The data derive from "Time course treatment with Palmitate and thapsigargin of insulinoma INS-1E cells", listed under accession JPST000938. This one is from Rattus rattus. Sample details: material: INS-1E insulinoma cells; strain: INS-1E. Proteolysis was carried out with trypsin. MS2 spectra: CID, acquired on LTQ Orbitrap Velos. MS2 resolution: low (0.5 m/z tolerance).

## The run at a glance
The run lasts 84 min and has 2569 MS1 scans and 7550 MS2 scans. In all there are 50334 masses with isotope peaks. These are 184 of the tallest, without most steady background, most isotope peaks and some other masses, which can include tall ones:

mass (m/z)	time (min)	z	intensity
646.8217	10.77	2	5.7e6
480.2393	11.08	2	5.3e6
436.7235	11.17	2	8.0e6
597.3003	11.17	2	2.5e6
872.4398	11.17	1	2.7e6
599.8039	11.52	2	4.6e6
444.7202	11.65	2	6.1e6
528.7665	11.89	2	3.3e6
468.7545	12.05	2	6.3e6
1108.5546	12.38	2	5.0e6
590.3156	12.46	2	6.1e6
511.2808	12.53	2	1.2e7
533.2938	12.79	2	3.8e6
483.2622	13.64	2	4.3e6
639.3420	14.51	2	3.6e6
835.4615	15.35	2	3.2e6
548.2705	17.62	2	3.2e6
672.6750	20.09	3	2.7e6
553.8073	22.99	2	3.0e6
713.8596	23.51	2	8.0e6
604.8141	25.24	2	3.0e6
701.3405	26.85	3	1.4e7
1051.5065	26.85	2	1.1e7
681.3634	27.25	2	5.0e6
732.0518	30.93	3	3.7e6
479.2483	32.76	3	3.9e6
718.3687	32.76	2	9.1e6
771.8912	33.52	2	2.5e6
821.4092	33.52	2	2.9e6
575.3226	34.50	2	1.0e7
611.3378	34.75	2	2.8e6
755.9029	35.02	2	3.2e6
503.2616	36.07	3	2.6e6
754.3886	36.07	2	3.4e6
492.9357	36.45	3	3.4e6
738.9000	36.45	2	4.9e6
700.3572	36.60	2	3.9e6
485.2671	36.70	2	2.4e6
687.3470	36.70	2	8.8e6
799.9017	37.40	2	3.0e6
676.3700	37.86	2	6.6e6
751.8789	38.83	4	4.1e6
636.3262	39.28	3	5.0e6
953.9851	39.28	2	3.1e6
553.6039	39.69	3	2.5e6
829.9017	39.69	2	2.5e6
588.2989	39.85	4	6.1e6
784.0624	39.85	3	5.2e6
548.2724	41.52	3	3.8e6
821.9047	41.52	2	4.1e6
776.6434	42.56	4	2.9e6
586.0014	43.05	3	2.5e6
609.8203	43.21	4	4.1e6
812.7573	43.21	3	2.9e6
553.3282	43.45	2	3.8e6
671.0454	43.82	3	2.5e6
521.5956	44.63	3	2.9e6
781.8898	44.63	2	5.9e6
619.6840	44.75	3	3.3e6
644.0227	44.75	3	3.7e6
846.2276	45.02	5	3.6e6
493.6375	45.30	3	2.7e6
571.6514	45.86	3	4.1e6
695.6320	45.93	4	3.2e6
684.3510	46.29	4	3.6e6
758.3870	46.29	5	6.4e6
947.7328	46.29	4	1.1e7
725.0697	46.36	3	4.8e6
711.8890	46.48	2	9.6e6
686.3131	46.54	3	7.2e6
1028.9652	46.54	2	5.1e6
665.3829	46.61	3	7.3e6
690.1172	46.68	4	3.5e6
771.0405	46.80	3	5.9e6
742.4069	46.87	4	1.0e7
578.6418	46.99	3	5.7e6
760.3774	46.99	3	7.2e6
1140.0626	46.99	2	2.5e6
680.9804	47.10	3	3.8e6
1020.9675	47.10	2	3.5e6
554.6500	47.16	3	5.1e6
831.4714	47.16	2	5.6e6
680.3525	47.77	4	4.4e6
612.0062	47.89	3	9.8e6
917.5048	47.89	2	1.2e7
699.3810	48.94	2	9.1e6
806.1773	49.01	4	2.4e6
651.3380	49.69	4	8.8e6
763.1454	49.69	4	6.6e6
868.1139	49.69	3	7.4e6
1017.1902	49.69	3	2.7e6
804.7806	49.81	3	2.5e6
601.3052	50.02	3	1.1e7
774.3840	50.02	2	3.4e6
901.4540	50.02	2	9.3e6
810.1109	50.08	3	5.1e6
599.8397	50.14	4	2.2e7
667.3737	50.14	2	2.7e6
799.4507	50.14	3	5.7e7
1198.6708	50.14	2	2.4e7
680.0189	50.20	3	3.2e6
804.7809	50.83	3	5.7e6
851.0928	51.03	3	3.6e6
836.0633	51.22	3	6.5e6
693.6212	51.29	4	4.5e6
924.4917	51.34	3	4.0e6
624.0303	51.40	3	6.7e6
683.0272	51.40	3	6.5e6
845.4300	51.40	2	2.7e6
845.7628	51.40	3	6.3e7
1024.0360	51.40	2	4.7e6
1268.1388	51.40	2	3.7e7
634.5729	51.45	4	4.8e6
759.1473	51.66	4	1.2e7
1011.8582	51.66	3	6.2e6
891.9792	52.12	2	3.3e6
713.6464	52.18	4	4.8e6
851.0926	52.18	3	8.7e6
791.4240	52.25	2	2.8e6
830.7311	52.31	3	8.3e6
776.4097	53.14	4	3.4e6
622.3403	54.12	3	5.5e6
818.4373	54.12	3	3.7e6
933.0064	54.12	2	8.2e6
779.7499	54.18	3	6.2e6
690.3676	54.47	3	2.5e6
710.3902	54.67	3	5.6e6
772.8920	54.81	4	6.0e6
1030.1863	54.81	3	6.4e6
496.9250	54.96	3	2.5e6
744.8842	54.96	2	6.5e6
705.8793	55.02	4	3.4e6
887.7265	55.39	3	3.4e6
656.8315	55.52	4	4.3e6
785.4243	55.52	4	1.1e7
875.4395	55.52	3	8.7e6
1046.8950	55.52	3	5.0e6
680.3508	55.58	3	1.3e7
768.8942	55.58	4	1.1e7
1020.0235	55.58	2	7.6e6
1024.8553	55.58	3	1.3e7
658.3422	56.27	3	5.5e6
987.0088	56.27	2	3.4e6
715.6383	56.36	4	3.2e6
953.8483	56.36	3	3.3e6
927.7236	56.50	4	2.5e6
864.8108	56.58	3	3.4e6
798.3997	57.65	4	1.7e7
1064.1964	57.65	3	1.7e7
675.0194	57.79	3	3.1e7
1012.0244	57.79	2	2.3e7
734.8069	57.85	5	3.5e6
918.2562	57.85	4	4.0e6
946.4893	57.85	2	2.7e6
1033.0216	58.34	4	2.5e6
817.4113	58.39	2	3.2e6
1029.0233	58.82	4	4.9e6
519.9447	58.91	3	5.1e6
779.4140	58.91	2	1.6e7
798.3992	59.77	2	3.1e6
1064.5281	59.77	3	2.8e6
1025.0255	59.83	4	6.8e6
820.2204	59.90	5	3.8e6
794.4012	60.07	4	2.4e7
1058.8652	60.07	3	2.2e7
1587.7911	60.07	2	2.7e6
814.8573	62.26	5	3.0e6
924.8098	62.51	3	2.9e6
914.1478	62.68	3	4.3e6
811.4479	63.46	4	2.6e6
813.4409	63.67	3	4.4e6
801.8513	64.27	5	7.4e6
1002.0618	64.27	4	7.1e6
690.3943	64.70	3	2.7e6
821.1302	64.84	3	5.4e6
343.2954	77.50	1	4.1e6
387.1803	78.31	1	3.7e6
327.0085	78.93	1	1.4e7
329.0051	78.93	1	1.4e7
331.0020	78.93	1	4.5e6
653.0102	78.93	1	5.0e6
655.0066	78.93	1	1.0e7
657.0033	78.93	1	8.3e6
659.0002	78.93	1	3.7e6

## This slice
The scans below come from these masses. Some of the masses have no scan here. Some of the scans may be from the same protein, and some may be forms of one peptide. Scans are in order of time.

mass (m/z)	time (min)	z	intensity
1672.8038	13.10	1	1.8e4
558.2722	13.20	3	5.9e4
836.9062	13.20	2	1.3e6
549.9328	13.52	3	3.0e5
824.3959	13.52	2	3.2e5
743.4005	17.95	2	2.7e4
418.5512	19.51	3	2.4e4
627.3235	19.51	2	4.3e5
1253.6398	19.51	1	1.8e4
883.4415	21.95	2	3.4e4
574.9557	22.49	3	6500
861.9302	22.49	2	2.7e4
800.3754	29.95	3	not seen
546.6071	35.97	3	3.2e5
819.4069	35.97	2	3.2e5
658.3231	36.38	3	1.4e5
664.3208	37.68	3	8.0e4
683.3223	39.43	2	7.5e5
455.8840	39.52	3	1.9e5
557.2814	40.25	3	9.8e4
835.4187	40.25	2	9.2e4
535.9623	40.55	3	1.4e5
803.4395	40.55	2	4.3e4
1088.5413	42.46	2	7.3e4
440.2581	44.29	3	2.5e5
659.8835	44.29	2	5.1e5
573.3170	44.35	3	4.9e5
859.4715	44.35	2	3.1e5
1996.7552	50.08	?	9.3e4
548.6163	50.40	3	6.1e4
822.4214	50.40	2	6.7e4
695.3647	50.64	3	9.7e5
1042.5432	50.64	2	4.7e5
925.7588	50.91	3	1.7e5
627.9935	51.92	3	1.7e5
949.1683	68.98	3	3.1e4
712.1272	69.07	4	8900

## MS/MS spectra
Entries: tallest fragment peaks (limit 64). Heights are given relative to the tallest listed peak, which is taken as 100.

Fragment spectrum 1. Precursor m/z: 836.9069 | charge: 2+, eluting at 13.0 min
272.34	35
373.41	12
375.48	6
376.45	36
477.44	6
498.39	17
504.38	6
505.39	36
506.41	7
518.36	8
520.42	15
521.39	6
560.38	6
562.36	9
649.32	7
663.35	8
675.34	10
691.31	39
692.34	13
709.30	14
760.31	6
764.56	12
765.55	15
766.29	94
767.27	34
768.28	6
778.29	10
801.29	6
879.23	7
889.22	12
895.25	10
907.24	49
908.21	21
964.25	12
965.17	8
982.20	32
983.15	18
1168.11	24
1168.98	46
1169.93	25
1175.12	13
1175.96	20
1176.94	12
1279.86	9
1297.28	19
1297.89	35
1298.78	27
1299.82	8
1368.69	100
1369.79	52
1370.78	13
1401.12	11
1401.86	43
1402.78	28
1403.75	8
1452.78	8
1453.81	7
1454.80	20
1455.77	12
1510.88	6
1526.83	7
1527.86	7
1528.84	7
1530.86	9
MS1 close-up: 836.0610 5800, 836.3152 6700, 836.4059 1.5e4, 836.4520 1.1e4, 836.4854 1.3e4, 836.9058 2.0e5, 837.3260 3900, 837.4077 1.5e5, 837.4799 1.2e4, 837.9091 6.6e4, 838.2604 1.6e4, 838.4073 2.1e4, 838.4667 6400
Suggested sequence: [+304.2054]-AEGESEGPNPEPR (prob. 0.99)
Source protein: Serine and arginine rich splicing factor 4 (Srsf4, G3V798, Rattus norvegicus)
Annotation: y2+ = 272.34 | y4+ = 498.39 | y6+ = 709.30 | y7+ = 766.29 | y12+ = 1297.89 | y12++ = 649.32 | b1+ = 376.45 | b2+ = 505.39 | b3+ = 562.36 | b4+ = 691.31 | b5+ = 778.29 | b11+ = 1401.86 | b5-H2O+ = 760.31 | a2+ = 477.44 | a4+ = 663.35 | b2+ iso1 = 506.41 | b4+ iso1 = 692.34 | y7+ iso1 = 767.27 | y12+ iso1 = 1298.78 | b11+ iso1 = 1402.78

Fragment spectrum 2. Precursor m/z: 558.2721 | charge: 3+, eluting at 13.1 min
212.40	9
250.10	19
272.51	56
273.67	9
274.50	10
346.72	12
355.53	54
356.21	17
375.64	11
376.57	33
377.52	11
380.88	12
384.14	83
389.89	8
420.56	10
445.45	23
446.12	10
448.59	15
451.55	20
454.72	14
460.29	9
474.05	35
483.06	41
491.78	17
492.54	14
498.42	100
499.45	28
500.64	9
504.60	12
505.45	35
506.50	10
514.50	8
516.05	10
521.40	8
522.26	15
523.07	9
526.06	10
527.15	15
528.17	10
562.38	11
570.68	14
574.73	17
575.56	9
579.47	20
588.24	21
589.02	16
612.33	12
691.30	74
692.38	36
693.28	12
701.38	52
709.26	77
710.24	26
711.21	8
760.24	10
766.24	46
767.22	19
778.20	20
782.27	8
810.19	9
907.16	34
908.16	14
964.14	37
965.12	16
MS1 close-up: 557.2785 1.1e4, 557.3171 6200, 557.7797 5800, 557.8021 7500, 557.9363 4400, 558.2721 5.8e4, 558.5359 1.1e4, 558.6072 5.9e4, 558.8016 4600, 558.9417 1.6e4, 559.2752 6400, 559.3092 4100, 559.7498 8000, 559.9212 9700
Same neutral mass as scan 1, at another charge and at about the same time. Recurring here: that scan's b2+, b3+, b4+, b5+, y4+, y6+ and y7+.
Suggested sequence: [+304.2054]-AEGESEGPNPEPR (prob. 0.99)
Source protein: Serine and arginine rich splicing factor 4 (Srsf4, G3V798, Rattus norvegicus)
Annotation: y4+ = 498.42 | y5+ = 612.33 | y6+ = 709.26 | y6++ = 355.53 | y7+ = 766.24 | y9++ = 491.78 | b2+ = 505.45 | b3+ = 562.38 | b4+ = 691.30 | b5+ = 778.20 | b6+ = 907.16 | b7++ = 483.06 | b9++ = 588.24 | b11++ = 701.38 | b5-H2O+ = 760.24 | y7++ or y3-NH3+ = 384.14 | y4+ iso1 = 499.45 | b2+ iso1 = 506.50 | b4+ iso1 = 692.38 | y6+ iso1 = 710.24 | y7+ iso1 = 767.22 | b6+ iso1 = 908.16

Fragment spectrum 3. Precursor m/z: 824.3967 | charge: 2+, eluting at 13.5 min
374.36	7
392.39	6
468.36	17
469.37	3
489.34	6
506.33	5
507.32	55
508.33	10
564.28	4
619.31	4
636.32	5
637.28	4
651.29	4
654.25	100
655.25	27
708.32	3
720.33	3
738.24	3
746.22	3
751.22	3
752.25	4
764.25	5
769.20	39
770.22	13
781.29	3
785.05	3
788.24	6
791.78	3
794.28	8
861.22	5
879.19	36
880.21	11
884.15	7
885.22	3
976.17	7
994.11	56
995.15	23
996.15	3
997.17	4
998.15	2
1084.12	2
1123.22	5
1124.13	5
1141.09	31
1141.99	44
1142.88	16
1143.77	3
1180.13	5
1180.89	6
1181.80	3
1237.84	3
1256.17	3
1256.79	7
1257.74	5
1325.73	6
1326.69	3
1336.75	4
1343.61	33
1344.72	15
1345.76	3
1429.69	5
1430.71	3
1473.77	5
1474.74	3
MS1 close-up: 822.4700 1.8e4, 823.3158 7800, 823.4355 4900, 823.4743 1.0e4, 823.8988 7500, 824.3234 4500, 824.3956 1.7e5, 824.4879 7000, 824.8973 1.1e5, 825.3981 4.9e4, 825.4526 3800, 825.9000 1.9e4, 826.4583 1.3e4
Suggested sequence: [+304.2054]-SDGSLDDGEGVHR (prob. 0.99)
Source protein: Serine incorporator 1 (Serinc1, Q7TNK0, Rattus norvegicus)
Annotation: y4+ = 468.36 | y6+ = 654.25 | y7+ = 769.20 | y11+ = 1141.09 | b2+ = 507.32 | b3+ = 564.28 | b4+ = 651.29 | b5+ = 764.25 | b6+ = 879.19 | b7+ = 994.11 | b12+ = 1473.77 | y6-H2O+ = 636.32 | y7-H2O+ = 751.22 | y7-NH3+ = 752.25 | b5-H2O+ = 746.22 | b6-H2O+ = 861.22 | y4+ iso1 = 469.37 | b2+ iso1 = 508.33 | y6+ iso1 = 655.25 | y7+ iso1 = 770.22 | b6+ iso1 = 880.21 | b7+ iso1 = 995.15 | b12+ iso1 = 1474.74

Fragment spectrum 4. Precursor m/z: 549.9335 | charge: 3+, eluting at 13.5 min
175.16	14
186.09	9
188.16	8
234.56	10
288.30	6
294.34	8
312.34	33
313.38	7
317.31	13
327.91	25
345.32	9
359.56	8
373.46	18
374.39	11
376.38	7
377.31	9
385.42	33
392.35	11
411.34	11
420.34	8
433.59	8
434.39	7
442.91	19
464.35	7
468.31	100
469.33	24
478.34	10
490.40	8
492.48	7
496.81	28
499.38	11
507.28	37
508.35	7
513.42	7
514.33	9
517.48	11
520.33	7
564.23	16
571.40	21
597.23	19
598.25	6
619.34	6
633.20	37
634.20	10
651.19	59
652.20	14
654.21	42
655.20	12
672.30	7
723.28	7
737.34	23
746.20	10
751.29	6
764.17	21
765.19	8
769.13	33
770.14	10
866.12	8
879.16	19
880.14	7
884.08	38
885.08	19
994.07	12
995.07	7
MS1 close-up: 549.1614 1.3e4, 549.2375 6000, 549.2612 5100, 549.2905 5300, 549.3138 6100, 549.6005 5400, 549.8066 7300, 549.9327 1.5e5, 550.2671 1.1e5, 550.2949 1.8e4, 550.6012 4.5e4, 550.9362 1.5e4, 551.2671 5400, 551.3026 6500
The same neutral mass as scan 3, in a different charge state and at about the same time. Shared peaks include scan 3's b2+, b3+, b4+, b5+, b6+, y4+, y6+ and y7+.
Suggested sequence: [+304.2054]-SDGSLDDGEGVHR (prob. 0.99)
Source protein: Serine incorporator 1 (Serinc1, Q7TNK0, Rattus norvegicus)
Annotation: y1+ = 175.16 | y2+ = 312.34 | y3+ = 411.34 | y4+ = 468.31 | y4++ = 234.56 | y5+ = 597.23 | y6+ = 654.21 | y6++ = 327.91 | y7+ = 769.13 | y7++ = 385.42 | y8+ = 884.08 | y8++ = 442.91 | y9++ = 499.38 | y11++ = 571.40 | b2+ = 507.28 | b3+ = 564.23 | b4+ = 651.19 | b5+ = 764.17 | b6+ = 879.16 | b10++ = 619.34 | b12++ = 737.34 | y7-H2O+ = 751.29 | b4-H2O+ = 633.20 | b5-H2O+ = 746.20 | y4+ iso1 = 469.33 | b2+ iso1 = 508.35 | y5+ iso1 = 598.25 | b4-H2O+ iso1 = 634.20 | b4+ iso1 = 652.20 | y6+ iso1 = 655.20 | b5+ iso1 = 765.19 | y7+ iso1 = 770.14 | b6+ iso1 = 880.14 | y8+ iso1 = 885.08

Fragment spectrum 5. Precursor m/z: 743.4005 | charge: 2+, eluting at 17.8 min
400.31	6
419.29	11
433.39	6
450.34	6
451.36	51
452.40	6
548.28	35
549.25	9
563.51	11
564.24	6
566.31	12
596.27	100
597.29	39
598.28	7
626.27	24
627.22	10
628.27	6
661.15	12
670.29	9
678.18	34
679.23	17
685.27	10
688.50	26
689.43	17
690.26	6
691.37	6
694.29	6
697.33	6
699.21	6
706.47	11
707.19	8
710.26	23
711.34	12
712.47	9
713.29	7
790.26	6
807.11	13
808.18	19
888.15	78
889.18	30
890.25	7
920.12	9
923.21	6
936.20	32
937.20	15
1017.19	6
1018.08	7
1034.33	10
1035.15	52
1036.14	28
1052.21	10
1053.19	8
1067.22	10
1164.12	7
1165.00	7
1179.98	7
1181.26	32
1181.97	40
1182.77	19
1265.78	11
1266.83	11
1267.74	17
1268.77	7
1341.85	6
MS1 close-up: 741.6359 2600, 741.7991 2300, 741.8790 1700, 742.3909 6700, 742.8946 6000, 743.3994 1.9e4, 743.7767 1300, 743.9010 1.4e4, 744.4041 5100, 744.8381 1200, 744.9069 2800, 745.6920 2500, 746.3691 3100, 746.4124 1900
Suggested sequence: [+304.2054]-NGSDELDK[+304.2054] (prob. 0.99)
Source protein: Kinectin 1 (Ktn1, A0A8I6A4W2, Rattus norvegicus)
Annotation: y1+ = 451.36 | y2+ = 566.31 | y4+ = 808.18 | y5+ = 923.21 | y7+ = 1067.22 | b1+ = 419.29 | b4+ = 678.18 | b5+ = 807.11 | b6+ = 920.12 | b7+ = 1035.15 | b7-H2O+ = 1017.19 | b4-NH3+ or y3-H2O+ = 661.15 | y1+ iso1 = 452.40 | b7+ iso1 = 1036.14

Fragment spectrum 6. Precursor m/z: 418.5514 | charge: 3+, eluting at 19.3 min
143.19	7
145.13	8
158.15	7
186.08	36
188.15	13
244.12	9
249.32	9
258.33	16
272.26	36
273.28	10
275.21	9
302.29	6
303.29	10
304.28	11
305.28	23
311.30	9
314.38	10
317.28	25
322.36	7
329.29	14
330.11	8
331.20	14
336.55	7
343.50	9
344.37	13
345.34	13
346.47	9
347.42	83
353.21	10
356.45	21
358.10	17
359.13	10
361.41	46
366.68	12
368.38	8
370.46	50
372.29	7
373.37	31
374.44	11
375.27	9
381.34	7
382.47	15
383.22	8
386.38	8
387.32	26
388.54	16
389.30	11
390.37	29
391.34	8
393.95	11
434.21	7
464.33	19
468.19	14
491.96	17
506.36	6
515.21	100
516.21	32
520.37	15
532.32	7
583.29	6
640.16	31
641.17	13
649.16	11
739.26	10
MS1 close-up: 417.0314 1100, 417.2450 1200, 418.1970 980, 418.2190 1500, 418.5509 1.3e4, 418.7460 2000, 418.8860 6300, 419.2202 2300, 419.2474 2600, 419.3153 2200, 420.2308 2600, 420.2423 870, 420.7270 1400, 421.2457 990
Suggested sequence: [+304.2054]-YDGVQDPR (prob. 0.99)
Source protein: Membrane-associated progesterone receptor component 1 (Pgrmc1, P70580, Rattus norvegicus)
Annotation: y2+ = 272.26 | y3+ = 387.32 | y4+ = 515.21 | y4++ = 258.33 | y7++ = 393.95 | b1+ = 468.19 | b2+ = 583.29 | b3+ = 640.16 | b4+ = 739.26 | b4++ = 370.46 | b5++ = 434.21 | b6++ = 491.96 | y1-NH3+ = 158.15 | b4-H2O++ = 361.41 | y4+ iso1 = 516.21 | b3+ iso1 = 641.17

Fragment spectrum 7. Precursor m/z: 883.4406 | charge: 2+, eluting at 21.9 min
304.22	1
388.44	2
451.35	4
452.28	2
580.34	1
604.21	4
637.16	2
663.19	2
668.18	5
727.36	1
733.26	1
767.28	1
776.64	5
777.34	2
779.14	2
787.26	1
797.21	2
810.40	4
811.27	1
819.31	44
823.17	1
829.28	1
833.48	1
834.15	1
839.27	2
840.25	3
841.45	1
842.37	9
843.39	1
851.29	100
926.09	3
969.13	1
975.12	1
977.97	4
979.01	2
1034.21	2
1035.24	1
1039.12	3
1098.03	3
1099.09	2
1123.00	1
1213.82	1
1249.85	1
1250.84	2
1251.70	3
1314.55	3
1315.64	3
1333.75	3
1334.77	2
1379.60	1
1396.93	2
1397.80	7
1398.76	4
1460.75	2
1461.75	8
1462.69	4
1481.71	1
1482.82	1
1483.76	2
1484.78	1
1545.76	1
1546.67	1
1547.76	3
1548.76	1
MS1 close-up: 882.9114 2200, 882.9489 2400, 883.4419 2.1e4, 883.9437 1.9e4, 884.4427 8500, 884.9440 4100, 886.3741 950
Suggested sequence: [+304.2054]-M[+15.9949]TDEEIM[+15.9949]EK[+304.2054] (prob. 0.90)
Source protein: Serine/threonine-protein kinase PAK 2 (Pak2, Q64303, Rattus norvegicus)
Annotation: y1+ = 451.35 | y4+ = 840.25 | y8+ = 1314.55 | b3+ = 668.18 | b5+ = 926.09 | b6+ = 1039.12 | y4+ iso1 = 841.45

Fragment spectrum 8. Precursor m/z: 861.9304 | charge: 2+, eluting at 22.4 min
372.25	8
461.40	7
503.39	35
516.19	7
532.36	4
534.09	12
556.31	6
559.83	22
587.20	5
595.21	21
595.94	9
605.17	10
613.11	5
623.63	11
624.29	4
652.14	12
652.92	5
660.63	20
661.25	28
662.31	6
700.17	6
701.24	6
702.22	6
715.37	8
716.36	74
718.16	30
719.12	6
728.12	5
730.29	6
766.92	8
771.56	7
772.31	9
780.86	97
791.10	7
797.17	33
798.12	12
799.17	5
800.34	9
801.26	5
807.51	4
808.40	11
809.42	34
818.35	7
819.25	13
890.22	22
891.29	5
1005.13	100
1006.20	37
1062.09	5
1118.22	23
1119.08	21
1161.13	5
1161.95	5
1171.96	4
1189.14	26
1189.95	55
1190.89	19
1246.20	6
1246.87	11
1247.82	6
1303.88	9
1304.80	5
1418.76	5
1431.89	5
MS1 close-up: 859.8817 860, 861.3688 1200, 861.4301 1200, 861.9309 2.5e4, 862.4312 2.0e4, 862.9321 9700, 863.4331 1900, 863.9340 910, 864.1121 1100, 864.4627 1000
Suggested sequence: [+304.2054]-RAESAADLAGGQEGS (prob. 0.99)
Source protein: Zinc finger protein 280D (Zfp280d, A0ABK0LVH6, Rattus norvegicus)
Annotation: y6+ = 534.09 | y7+ = 605.17 | y8+ = 718.16 | b2+ = 532.36 | b3+ = 661.25 | b5+ = 819.25 | b6+ = 890.22 | b7+ = 1005.13 | b7++ = 503.39 | b8+ = 1118.22 | b8++ = 559.83 | b9++ = 595.21 | b11++ = 652.14 | b12++ = 716.36 | b13++ = 780.86 | b14++ = 809.42 | y6-H2O+ = 516.19 | y8-H2O+ = 700.17 | y8-NH3+ = 701.24 | b4-H2O+ = 730.29 | b3+ iso1 = 662.31 | y8+ iso1 = 719.12 | b6+ iso1 = 891.29 | b7+ iso1 = 1006.20

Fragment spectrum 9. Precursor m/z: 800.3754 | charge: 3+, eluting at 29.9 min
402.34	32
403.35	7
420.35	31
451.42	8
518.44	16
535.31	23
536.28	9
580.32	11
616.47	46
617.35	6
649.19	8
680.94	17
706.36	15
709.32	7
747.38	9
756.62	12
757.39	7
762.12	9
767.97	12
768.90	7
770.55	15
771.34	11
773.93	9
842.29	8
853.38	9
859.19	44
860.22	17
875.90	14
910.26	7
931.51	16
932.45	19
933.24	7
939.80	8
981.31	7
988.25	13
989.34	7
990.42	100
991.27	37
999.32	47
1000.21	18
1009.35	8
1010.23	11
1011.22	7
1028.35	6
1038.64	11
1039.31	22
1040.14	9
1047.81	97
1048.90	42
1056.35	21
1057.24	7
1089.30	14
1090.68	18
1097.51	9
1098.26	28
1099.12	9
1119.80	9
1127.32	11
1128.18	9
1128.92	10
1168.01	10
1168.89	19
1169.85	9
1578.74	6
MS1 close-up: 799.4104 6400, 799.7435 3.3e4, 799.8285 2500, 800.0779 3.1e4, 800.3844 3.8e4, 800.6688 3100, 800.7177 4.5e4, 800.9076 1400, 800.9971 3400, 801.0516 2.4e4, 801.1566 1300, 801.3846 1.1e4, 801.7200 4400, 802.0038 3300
Suggested sequence: [+304.2054]-DTQGFGEESREPSTGDNIR (prob. 0.90)
Source protein: Small integral membrane protein 7 (Smim7, B0BN70, Rattus norvegicus)
Annotation: y3+ = 402.34 | y8+ = 859.19 | y11++ = 616.47 | y12++ = 680.94 | y14++ = 773.93 | y16++ = 875.90 | y17++ = 939.80 | y18++ = 990.42 | b1+ = 420.35 | b3+ = 649.19 | b5+ = 853.38 | b6+ = 910.26 | b16++ = 999.32 | b17++ = 1056.35 | b17-H2O++ = 1047.81 | b4+ or b10++ = 706.36 | b11-H2O++ or y7+ = 762.12 | y3+ iso1 = 403.35 | y8+ iso1 = 860.22

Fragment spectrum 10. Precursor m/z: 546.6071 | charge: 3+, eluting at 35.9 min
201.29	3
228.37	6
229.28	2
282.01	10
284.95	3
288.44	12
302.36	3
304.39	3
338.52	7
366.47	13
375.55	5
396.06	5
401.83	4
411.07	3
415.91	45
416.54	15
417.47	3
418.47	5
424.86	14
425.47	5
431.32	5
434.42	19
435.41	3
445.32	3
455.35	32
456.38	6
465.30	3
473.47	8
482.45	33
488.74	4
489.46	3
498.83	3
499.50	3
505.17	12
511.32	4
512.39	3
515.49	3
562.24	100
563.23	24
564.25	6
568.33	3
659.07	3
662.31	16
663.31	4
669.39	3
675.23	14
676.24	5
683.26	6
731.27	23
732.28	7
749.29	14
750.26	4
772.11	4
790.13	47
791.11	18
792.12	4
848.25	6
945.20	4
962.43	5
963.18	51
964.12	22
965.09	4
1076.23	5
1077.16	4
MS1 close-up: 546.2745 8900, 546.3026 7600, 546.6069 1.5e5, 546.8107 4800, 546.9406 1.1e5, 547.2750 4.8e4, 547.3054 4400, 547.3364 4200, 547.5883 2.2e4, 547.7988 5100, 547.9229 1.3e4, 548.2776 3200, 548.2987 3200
Suggested sequence: [+304.2054]-LRC[+57.0215]GGGGNNSADR (prob. 0.85)
Source protein: Similar to human chromosome 21 open reading frame 91 (C11h21orf91, A0A8I6ARB3, Rattus norvegicus)
Annotation: y5+ = 562.24 | y5++ = 282.01 | y6++ = 338.52 | y8+ = 790.13 | b5+ = 848.25 | b5++ = 424.86 | b7+ = 962.43 | b11++ = 675.23 | y5+ iso1 = 563.23 | y8+ iso1 = 791.11

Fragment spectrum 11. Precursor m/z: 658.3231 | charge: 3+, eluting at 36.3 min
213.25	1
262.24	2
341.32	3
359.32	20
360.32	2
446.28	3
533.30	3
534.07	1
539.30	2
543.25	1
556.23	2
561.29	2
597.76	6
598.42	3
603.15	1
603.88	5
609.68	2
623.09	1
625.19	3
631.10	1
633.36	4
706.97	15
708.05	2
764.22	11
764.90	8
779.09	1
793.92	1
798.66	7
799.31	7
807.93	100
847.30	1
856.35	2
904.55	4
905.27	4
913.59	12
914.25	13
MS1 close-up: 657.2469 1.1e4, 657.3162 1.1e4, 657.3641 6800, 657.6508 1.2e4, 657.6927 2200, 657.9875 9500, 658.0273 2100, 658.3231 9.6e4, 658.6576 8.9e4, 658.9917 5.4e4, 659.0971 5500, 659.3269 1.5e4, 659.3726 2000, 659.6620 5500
Suggested sequence: [+304.2054]-RIITYNEAM[+15.9949]DSPDQ (prob. 0.99)
Source protein: Nuclear FMR1 interacting protein 2 (Nufip2, A0ABK0LC18, Rattus norvegicus)
Annotation: y3+ = 359.32 | y4+ = 446.28 | b6++ = 533.30 | b8++ = 633.36 | b9++ = 706.97 | b10++ = 764.22 | b11++ = 807.93 | b13++ = 914.25 | y3-H2O+ = 341.32 | y3+ iso1 = 360.32

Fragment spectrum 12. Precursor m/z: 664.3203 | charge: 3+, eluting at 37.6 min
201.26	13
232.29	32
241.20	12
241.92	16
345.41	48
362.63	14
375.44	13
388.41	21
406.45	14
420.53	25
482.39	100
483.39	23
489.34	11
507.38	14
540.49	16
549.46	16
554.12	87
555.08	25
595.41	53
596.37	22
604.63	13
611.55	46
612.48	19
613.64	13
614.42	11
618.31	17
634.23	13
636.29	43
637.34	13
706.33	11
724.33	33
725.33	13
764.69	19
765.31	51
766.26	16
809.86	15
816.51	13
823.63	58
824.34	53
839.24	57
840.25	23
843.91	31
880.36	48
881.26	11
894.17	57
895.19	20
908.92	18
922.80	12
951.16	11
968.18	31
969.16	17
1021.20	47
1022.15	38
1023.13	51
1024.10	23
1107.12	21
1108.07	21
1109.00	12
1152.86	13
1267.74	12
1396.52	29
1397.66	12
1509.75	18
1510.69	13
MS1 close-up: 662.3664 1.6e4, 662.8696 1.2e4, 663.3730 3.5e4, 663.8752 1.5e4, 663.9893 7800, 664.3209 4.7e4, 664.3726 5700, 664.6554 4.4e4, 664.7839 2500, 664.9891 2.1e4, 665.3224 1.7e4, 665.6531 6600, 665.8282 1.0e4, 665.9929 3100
Suggested sequence: [+304.2054]-TTEEEEEDELHIGR (prob. 0.99)
Source protein: Low-density lipoprotein receptor-related protein 8 (Lrp8, A6JYS8, Rattus norvegicus)
Annotation: y2+ = 232.29 | y3+ = 345.41 | y4+ = 482.39 | y4++ = 241.92 | y5+ = 595.41 | y6+ = 724.33 | y6++ = 362.63 | y7+ = 839.24 | y7++ = 420.53 | y8+ = 968.18 | y9++ = 549.46 | b2+ = 507.38 | b3+ = 636.29 | b4+ = 765.31 | b5+ = 894.17 | b8++ = 634.23 | b9+ = 1396.52 | b10+ = 1509.75 | b11++ = 823.63 | b12++ = 880.36 | b13++ = 908.92 | y6-H2O+ = 706.33 | b3-H2O+ = 618.31 | y4+ iso1 = 483.39 | y5+ iso1 = 596.37 | b3+ iso1 = 637.34 | y6+ iso1 = 725.33 | b4+ iso1 = 766.26 | y7+ iso1 = 840.25 | b5+ iso1 = 895.19 | y8+ iso1 = 969.16 | b9+ iso1 = 1397.66 | b10+ iso1 = 1510.69

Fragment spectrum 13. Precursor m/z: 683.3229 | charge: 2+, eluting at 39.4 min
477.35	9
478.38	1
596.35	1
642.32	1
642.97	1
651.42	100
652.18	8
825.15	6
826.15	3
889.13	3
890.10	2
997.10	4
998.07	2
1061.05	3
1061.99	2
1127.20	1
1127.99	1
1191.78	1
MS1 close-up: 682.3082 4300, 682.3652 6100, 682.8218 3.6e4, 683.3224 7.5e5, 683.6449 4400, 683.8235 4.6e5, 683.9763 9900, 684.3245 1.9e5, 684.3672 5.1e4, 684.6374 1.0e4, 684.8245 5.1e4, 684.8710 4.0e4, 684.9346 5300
Suggested sequence: [+304.2054]-GDFM[+15.9949]FSADR (prob. 0.90)
Source protein: Uracil phosphoribosyltransferase homolog (Uprt, A0A8I6G3Q5, Rattus norvegicus)
Annotation: b2+ = 477.35 | a3+ = 596.35 | b2+ iso1 = 478.38

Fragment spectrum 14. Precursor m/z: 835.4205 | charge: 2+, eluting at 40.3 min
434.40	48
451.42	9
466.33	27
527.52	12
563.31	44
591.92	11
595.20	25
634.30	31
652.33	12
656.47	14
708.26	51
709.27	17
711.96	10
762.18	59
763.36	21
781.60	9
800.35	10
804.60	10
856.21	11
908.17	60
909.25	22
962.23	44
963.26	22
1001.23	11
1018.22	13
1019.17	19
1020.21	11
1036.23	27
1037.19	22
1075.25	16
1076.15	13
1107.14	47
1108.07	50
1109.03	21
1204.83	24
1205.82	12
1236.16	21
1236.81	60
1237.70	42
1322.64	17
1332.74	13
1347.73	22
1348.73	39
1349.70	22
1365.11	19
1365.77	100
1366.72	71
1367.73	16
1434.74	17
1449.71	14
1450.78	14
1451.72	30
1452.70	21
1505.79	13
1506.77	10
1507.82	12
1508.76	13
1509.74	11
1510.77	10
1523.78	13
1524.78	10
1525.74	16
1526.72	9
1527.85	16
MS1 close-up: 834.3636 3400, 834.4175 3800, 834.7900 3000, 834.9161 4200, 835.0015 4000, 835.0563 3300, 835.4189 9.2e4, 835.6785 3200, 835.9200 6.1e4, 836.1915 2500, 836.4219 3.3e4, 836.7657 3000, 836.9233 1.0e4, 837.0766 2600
Suggested sequence: [+304.2054]-EEAQAEIEQYR (prob. 0.99)
Source protein: V-type proton ATPase subunit G (Atp6v1g1, B2GUV5, Rattus norvegicus)
Annotation: y3+ = 466.33 | y4+ = 595.20 | y5+ = 708.26 | y7+ = 908.17 | y8+ = 1036.23 | y9+ = 1107.14 | y10+ = 1236.81 | b1+ = 434.40 | b2+ = 563.31 | b3+ = 634.30 | b4+ = 762.18 | b6+ = 962.23 | b9+ = 1332.74 | y5+ iso1 = 709.27 | b4+ iso1 = 763.36 | y7+ iso1 = 909.25 | b6+ iso1 = 963.26 | y8+ iso1 = 1037.19 | y10+ iso1 = 1237.70

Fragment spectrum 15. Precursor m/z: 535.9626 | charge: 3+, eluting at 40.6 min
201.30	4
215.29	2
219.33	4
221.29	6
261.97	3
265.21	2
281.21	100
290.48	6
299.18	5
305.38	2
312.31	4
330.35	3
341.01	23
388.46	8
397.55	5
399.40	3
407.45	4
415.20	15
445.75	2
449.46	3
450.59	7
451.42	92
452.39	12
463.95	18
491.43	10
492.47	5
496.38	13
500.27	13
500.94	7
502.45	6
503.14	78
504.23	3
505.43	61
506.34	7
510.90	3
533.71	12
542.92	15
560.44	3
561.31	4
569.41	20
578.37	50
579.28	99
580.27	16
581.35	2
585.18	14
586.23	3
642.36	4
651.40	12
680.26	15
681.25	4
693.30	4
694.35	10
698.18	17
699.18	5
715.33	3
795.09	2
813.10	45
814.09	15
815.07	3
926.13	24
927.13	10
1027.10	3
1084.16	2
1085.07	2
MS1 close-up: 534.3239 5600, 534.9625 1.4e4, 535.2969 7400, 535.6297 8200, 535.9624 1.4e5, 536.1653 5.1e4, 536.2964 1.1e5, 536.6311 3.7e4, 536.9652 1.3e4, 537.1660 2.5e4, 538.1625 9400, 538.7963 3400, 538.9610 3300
Suggested sequence: [+42.0106]-AERGELDLTGAK[+304.2054] (prob. 0.99)
Source protein: General transcription factor IIF subunit 2 (Gtf2f2, Q01750, Rattus norvegicus)
Annotation: y1+ = 451.42 | y3+ = 579.28 | y4+ = 680.26 | b5+ = 585.18 | b6+ = 698.18 | b7+ = 813.10 | b8+ = 926.13 | b8++ = 463.95 | b10++ = 542.92 | b11++ = 578.37 | y3-H2O+ = 561.31 | b10-H2O++ = 533.71 | b11-H2O++ = 569.41 | y1+ iso1 = 452.39 | y3+ iso1 = 580.27 | b5+ iso1 = 586.23 | y4+ iso1 = 681.25 | b6+ iso1 = 699.18 | b7+ iso1 = 814.09 | b8+ iso1 = 927.13

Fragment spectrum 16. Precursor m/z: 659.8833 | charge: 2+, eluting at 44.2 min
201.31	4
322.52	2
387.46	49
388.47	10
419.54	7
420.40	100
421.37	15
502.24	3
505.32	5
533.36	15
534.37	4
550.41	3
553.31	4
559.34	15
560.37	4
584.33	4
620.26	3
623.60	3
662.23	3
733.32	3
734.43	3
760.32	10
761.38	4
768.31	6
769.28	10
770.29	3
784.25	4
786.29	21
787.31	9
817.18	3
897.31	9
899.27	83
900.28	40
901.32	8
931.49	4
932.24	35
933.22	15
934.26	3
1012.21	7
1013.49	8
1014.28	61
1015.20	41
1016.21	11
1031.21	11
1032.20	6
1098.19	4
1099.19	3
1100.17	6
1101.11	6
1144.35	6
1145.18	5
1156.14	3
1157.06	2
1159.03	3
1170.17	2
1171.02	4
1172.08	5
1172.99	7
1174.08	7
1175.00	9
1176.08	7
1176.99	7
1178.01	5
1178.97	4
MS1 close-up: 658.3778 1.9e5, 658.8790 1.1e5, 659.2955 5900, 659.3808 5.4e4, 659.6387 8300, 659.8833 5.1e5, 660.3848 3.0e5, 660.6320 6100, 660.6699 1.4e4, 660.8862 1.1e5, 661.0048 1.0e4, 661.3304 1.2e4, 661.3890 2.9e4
Suggested sequence: [+304.2054]-DIQVGDVIR (prob. 0.99)
Source protein: Phospholipid-transporting ATPase IC (Atp8b1, D4AA47, Rattus norvegicus)
Annotation: y3+ = 387.46 | y4+ = 502.24 | y5+ = 559.34 | y7+ = 786.29 | y8+ = 899.27 | b1+ = 420.40 | b2+ = 533.36 | b4+ = 760.32 | b6+ = 932.24 | b7+ = 1031.21 | y7-H2O+ = 768.31 | y7-NH3+ = 769.28 | b7-H2O+ = 1013.49 | a2+ = 505.32 | y3+ iso1 = 388.47 | b1+ iso1 = 421.37 | b2+ iso1 = 534.37 | y5+ iso1 = 560.37 | b4+ iso1 = 761.38 | y7-NH3+ iso1 = 770.29 | y7+ iso1 = 787.31 | y8+ iso1 = 900.28 | b6+ iso1 = 933.22 | b7+ iso1 = 1032.20

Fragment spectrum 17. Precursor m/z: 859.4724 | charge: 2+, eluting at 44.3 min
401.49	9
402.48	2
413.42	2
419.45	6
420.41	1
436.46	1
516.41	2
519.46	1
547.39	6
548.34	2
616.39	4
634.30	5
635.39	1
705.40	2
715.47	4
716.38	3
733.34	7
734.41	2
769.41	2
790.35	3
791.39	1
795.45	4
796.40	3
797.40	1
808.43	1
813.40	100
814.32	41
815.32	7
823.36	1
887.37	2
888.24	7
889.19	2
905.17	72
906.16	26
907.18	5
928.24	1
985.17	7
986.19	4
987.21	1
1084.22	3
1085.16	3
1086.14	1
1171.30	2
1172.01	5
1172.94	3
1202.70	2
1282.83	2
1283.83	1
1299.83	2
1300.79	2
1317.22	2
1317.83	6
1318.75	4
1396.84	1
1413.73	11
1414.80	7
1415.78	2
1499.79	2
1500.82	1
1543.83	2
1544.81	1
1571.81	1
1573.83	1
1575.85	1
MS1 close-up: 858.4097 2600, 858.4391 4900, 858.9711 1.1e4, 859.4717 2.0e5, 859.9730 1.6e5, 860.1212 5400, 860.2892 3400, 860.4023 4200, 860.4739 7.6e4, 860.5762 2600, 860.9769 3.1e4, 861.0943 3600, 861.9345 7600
Suggested sequence: [+304.2054]-NQSVGDPTVDLIR (prob. 0.99)
Source protein: Lysosome membrane protein 2 (Scarb2, P27615, Rattus norvegicus)
Annotation: y3+ = 401.49 | y7+ = 813.40 | b1+ = 419.45 | b2+ = 547.39 | b3+ = 634.30 | b4+ = 733.34 | b5+ = 790.35 | b6+ = 905.17 | b10+ = 1317.83 | y7-H2O+ = 795.45 | b3-H2O+ = 616.39 | b4-H2O+ = 715.47 | b6-H2O+ = 887.37 | b11-NH3+ = 1413.73 | a4+ = 705.40 | y3+ iso1 = 402.48 | b1+ iso1 = 420.41 | b2+ iso1 = 548.34 | b3+ iso1 = 635.39 | b4+ iso1 = 734.41 | b5+ iso1 = 791.39 | y7+ iso1 = 814.32 | b6+ iso1 = 906.16 | b10+ iso1 = 1318.75 | b11-NH3+ iso1 = 1414.80

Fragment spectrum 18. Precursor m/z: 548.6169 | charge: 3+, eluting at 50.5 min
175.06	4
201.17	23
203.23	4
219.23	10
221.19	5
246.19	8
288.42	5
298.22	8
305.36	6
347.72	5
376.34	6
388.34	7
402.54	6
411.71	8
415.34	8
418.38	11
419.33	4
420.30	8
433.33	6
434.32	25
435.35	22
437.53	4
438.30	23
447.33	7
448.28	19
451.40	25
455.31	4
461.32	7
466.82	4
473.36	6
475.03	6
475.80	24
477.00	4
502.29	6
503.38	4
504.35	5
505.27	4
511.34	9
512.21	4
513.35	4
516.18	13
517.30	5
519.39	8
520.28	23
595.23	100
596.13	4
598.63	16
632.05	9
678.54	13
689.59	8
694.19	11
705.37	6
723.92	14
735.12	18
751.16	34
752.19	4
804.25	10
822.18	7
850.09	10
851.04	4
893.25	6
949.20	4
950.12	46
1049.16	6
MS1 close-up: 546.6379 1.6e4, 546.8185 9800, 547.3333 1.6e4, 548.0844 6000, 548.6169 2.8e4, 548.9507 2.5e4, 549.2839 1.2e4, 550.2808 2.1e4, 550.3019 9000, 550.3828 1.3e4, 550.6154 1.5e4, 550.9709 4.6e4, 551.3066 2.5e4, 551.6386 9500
Suggested sequence: [+304.2054]-LDSDSAGVFC[+57.0215]IR (prob. 0.99)
Source protein: DNA-directed RNA polymerase subunit (Polr1f, D4ADH7, Rattus norvegicus)
Annotation: y1+ = 175.06 | y3+ = 448.28 | y4+ = 595.23 | y4++ = 298.22 | y5+ = 694.19 | y5++ = 347.72 | y6+ = 751.16 | y7++ = 411.71 | y8++ = 455.31 | b1+ = 418.38 | b6+ = 893.25 | b7+ = 950.12 | b7++ = 475.80 | b9++ = 598.63 | b10++ = 678.54 | b5-H2O+ = 804.25 | b6-H2O++ = 438.30 | b8-H2O++ or b2-NH3+ = 516.18 | b4+ or b11++ = 735.12 | b1+ iso1 = 419.33 | y4+ iso1 = 596.13 | y6+ iso1 = 752.19

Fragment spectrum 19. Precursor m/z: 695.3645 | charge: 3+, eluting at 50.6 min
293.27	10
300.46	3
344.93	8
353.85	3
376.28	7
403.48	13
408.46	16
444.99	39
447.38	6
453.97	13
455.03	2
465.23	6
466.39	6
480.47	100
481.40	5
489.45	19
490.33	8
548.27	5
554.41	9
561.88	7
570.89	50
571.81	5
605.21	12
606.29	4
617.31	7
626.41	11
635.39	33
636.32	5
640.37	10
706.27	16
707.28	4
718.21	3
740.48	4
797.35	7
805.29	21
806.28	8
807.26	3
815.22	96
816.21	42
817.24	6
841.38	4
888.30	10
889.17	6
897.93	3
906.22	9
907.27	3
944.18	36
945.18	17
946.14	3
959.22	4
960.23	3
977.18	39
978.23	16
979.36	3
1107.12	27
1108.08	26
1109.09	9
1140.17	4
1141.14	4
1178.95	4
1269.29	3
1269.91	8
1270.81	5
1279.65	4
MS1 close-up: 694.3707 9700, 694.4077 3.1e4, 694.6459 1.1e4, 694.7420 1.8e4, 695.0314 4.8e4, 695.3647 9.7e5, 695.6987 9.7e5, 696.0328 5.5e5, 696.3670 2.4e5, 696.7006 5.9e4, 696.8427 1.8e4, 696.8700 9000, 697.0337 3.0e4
Suggested sequence: [+304.2054]-AATSAVTAYEPLDSLDR (prob. 0.99)
Source protein: RNA-binding protein 15 (Rbm15, M0R3Z8, Rattus norvegicus)
Annotation: y5+ = 605.21 | y6+ = 718.21 | y7+ = 815.22 | y7++ = 408.46 | y8+ = 944.18 | y9+ = 1107.12 | y9++ = 554.41 | y11++ = 640.37 | b3+ = 548.27 | b5+ = 706.27 | b6+ = 805.29 | b7+ = 906.22 | b8+ = 977.18 | b8++ = 489.45 | b9++ = 570.89 | b14++ = 841.38 | b15++ = 897.93 | b7-H2O+ = 888.30 | b8-H2O++ = 480.47 | b10-H2O++ = 626.41 | b10++ or b4+ = 635.39 | y5+ iso1 = 606.29 | b5+ iso1 = 707.28 | b6+ iso1 = 806.28 | y7+ iso1 = 816.21 | b7-H2O+ iso1 = 889.17 | b7+ iso1 = 907.27 | y8+ iso1 = 945.18 | b8+ iso1 = 978.23

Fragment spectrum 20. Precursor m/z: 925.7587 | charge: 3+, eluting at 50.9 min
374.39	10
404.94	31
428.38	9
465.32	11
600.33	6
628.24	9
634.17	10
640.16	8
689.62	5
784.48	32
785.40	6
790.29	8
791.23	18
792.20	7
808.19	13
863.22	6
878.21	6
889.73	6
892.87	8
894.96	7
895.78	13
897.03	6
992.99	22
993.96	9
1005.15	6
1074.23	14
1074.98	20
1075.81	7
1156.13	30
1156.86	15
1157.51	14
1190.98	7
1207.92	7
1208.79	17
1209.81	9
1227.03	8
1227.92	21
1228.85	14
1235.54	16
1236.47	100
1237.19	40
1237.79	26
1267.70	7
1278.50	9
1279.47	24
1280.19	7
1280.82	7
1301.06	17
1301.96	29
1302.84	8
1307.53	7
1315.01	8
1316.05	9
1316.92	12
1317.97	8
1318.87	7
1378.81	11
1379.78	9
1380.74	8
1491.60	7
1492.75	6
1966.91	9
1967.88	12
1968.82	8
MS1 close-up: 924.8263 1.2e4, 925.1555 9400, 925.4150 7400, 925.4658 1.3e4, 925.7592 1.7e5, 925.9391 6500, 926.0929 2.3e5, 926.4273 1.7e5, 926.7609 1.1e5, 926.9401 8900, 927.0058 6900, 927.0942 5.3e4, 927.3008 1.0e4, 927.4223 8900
Suggested sequence: [+304.2054]-C[+57.0215]YYSNTDAVIYVVDSC[+57.0215]DRDR (prob. 0.99)
Source protein: ADP-ribosylation factor-like protein 1 (Arl1, P61212, Rattus norvegicus)
Annotation: y6+ = 808.19 | y6++ = 404.94 | y13++ = 784.48 | y15++ = 892.87 | y17++ = 992.99 | y18++ = 1074.98 | y19++ = 1156.13 | b1+ = 465.32 | b2+ = 628.24 | b4+ = 878.21 | b8+ = 1279.47 | b9+ = 1378.81 | b10+ = 1491.60 | b19++ = 1301.06 | y6-H2O+ = 790.29 | y17-H2O+ = 1966.91 | a2+ = 600.33 | b3+ or y6-NH3+ = 791.23 | b9+ iso1 = 1379.78 | b10+ iso1 = 1492.75

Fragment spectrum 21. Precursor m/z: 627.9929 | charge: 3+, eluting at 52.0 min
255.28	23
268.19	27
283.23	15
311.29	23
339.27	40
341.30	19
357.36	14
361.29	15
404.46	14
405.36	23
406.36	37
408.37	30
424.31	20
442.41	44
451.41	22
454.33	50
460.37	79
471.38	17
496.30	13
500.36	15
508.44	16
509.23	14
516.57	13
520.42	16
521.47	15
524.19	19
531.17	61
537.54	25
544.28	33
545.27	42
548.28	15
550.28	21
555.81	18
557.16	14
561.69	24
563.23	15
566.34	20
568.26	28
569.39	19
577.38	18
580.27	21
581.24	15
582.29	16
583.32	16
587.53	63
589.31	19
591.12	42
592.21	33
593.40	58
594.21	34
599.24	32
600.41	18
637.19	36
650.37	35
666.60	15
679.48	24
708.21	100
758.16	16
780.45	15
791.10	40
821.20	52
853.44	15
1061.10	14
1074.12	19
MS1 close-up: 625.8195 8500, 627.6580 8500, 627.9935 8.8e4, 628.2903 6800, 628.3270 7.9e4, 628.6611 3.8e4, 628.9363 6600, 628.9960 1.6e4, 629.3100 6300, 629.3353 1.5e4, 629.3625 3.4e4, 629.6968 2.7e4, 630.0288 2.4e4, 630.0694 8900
Suggested sequence: unidentified

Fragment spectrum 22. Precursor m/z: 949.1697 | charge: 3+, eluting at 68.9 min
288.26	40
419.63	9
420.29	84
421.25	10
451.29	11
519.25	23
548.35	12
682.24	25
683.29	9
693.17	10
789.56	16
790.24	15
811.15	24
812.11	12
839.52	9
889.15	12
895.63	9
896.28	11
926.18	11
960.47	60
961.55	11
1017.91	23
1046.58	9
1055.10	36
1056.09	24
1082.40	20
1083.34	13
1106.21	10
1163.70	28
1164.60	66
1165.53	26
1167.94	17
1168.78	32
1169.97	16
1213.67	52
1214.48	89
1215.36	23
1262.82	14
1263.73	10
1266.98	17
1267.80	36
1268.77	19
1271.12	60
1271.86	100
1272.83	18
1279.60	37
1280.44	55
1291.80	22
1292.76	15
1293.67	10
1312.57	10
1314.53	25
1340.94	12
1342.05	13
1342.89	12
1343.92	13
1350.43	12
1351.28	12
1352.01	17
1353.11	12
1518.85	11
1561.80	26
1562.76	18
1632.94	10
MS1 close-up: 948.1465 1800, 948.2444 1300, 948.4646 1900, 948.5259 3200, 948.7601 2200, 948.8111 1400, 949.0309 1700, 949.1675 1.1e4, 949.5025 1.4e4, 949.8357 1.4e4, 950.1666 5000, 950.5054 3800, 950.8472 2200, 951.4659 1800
Suggested sequence: [+304.2054]-DVYEDELVPVFETVGRIYELR (prob. 0.99)
Source protein: RNA-binding protein 47 (Rbm47, Q66H68, Rattus norvegicus)
Annotation: y2+ = 288.26 | y5+ = 693.17 | y13++ = 790.24 | y14++ = 839.52 | y15++ = 896.28 | y16++ = 960.47 | y17++ = 1017.91 | y18++ = 1082.40 | y20++ = 1213.67 | b1+ = 420.29 | b2+ = 519.25 | b3+ = 682.24 | b7+ = 1168.78 | b8+ = 1267.80 | b19++ = 1279.60 | b19-H2O++ or b19-NH3++ = 1271.12 | b1+ iso1 = 421.25 | b3+ iso1 = 683.29 | b7+ iso1 = 1169.97 | b8+ iso1 = 1268.77

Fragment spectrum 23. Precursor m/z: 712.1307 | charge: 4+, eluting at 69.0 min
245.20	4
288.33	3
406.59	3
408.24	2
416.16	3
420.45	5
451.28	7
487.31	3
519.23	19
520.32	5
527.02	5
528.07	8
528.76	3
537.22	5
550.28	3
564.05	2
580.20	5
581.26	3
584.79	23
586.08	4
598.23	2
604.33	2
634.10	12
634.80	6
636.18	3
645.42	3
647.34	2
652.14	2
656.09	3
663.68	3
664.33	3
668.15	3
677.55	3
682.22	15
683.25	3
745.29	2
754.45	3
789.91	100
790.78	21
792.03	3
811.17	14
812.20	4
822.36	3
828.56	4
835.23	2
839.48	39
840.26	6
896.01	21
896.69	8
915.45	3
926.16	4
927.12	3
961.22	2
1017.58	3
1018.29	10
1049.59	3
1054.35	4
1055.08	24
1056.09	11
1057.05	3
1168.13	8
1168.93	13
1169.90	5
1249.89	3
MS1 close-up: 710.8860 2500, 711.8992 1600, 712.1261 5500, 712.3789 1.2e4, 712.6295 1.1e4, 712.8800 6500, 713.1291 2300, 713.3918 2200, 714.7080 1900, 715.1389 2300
Same neutral mass as scan 22, at another charge and at about the same time. Recurring here: that scan's b2+, b3+, y13++, y14++, y15++ and y17++.
Suggested sequence: [+304.2054]-DVYEDELVPVFETVGRIYELR (prob. 0.99)
Source protein: RNA-binding protein 47 (Rbm47, Q66H68, Rattus norvegicus)
Annotation: y4+ = 580.20 | y13++ = 789.91 | y14++ = 839.48 | y15++ = 896.01 | y17++ = 1018.29 | b2+ = 519.23 | b3+ = 682.22 | b4+ = 811.17 | b6+ = 1055.08 | b6++ = 528.07 | b7++ = 584.79 | b3-H2O+ = 664.33 | b2+ iso1 = 520.32 | b3+ iso1 = 683.25 | b4+ iso1 = 812.20 | b6+ iso1 = 1056.09

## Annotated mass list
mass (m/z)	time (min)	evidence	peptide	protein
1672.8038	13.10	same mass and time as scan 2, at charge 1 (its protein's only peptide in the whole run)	[+304.2054]-AEGESEGPNPEPR	Srsf4 (rests on one peptide)
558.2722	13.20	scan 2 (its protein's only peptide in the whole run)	[+304.2054]-AEGESEGPNPEPR	Srsf4 (rests on one peptide)
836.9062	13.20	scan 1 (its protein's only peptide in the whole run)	[+304.2054]-AEGESEGPNPEPR	Srsf4 (rests on one peptide)
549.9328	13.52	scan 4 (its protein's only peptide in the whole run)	[+304.2054]-SDGSLDDGEGVHR	Serinc1 (rests on one peptide)
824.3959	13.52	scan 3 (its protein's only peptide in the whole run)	[+304.2054]-SDGSLDDGEGVHR	Serinc1 (rests on one peptide)
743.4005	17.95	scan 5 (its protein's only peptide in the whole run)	[+304.2054]-NGSDELDK[+304.2054]	Ktn1 (rests on one peptide)
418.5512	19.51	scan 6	[+304.2054]-YDGVQDPR	Pgrmc1
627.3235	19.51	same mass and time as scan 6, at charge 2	[+304.2054]-YDGVQDPR	Pgrmc1
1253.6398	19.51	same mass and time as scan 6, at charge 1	[+304.2054]-YDGVQDPR	Pgrmc1
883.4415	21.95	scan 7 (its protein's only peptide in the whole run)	[+304.2054]-M[+15.9949]TDEEIM[+15.9949]EK[+304.2054]	Pak2 (rests on one peptide)
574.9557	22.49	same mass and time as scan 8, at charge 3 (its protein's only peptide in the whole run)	[+304.2054]-RAESAADLAGGQEGS	Zfp280d (rests on one peptide)
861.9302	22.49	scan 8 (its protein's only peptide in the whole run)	[+304.2054]-RAESAADLAGGQEGS	Zfp280d (rests on one peptide)
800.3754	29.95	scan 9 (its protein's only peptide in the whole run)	[+304.2054]-DTQGFGEESREPSTGDNIR	Smim7 (rests on one peptide)
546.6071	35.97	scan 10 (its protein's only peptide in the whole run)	[+304.2054]-LRC[+57.0215]GGGGNNSADR	C11h21orf91 (rests on one peptide)
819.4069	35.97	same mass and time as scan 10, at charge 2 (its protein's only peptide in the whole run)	[+304.2054]-LRC[+57.0215]GGGGNNSADR	C11h21orf91 (rests on one peptide)
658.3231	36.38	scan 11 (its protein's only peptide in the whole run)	[+304.2054]-RIITYNEAM[+15.9949]DSPDQ	Nufip2 (rests on one peptide)
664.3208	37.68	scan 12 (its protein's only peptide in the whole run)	[+304.2054]-TTEEEEEDELHIGR	Lrp8 (rests on one peptide)
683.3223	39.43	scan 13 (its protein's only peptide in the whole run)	[+304.2054]-GDFM[+15.9949]FSADR	Uprt (rests on one peptide)
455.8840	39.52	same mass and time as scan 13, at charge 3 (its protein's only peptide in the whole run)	[+304.2054]-GDFM[+15.9949]FSADR	Uprt (rests on one peptide)
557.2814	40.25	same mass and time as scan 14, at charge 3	[+304.2054]-EEAQAEIEQYR	Atp6v1g1
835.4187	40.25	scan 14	[+304.2054]-EEAQAEIEQYR	Atp6v1g1
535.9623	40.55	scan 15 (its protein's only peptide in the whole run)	[+42.0106]-AERGELDLTGAK[+304.2054]	Gtf2f2 (rests on one peptide)
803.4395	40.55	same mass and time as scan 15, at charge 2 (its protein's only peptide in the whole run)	[+42.0106]-AERGELDLTGAK[+304.2054]	Gtf2f2 (rests on one peptide)
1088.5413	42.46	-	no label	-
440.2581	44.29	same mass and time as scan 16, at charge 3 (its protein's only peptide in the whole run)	[+304.2054]-DIQVGDVIR	Atp8b1 (rests on one peptide)
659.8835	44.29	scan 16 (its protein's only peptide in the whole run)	[+304.2054]-DIQVGDVIR	Atp8b1 (rests on one peptide)
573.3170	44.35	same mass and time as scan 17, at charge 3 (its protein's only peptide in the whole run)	[+304.2054]-NQSVGDPTVDLIR	Scarb2 (rests on one peptide)
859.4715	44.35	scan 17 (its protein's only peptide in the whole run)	[+304.2054]-NQSVGDPTVDLIR	Scarb2 (rests on one peptide)
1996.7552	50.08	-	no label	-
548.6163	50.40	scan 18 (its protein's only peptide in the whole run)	[+304.2054]-LDSDSAGVFC[+57.0215]IR	Polr1f (rests on one peptide)
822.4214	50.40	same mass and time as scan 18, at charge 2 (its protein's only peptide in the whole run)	[+304.2054]-LDSDSAGVFC[+57.0215]IR	Polr1f (rests on one peptide)
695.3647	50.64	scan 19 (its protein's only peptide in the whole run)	[+304.2054]-AATSAVTAYEPLDSLDR	Rbm15 (rests on one peptide)
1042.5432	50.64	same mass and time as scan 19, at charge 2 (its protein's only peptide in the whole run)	[+304.2054]-AATSAVTAYEPLDSLDR	Rbm15 (rests on one peptide)
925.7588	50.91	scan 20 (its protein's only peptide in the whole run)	[+304.2054]-C[+57.0215]YYSNTDAVIYVVDSC[+57.0215]DRDR	Arl1 (rests on one peptide)
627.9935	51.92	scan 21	no label	-
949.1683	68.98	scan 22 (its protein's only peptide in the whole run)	[+304.2054]-DVYEDELVPVFETVGRIYELR	Rbm47 (rests on one peptide)
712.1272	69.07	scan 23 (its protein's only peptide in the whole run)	[+304.2054]-DVYEDELVPVFETVGRIYELR	Rbm47 (rests on one peptide)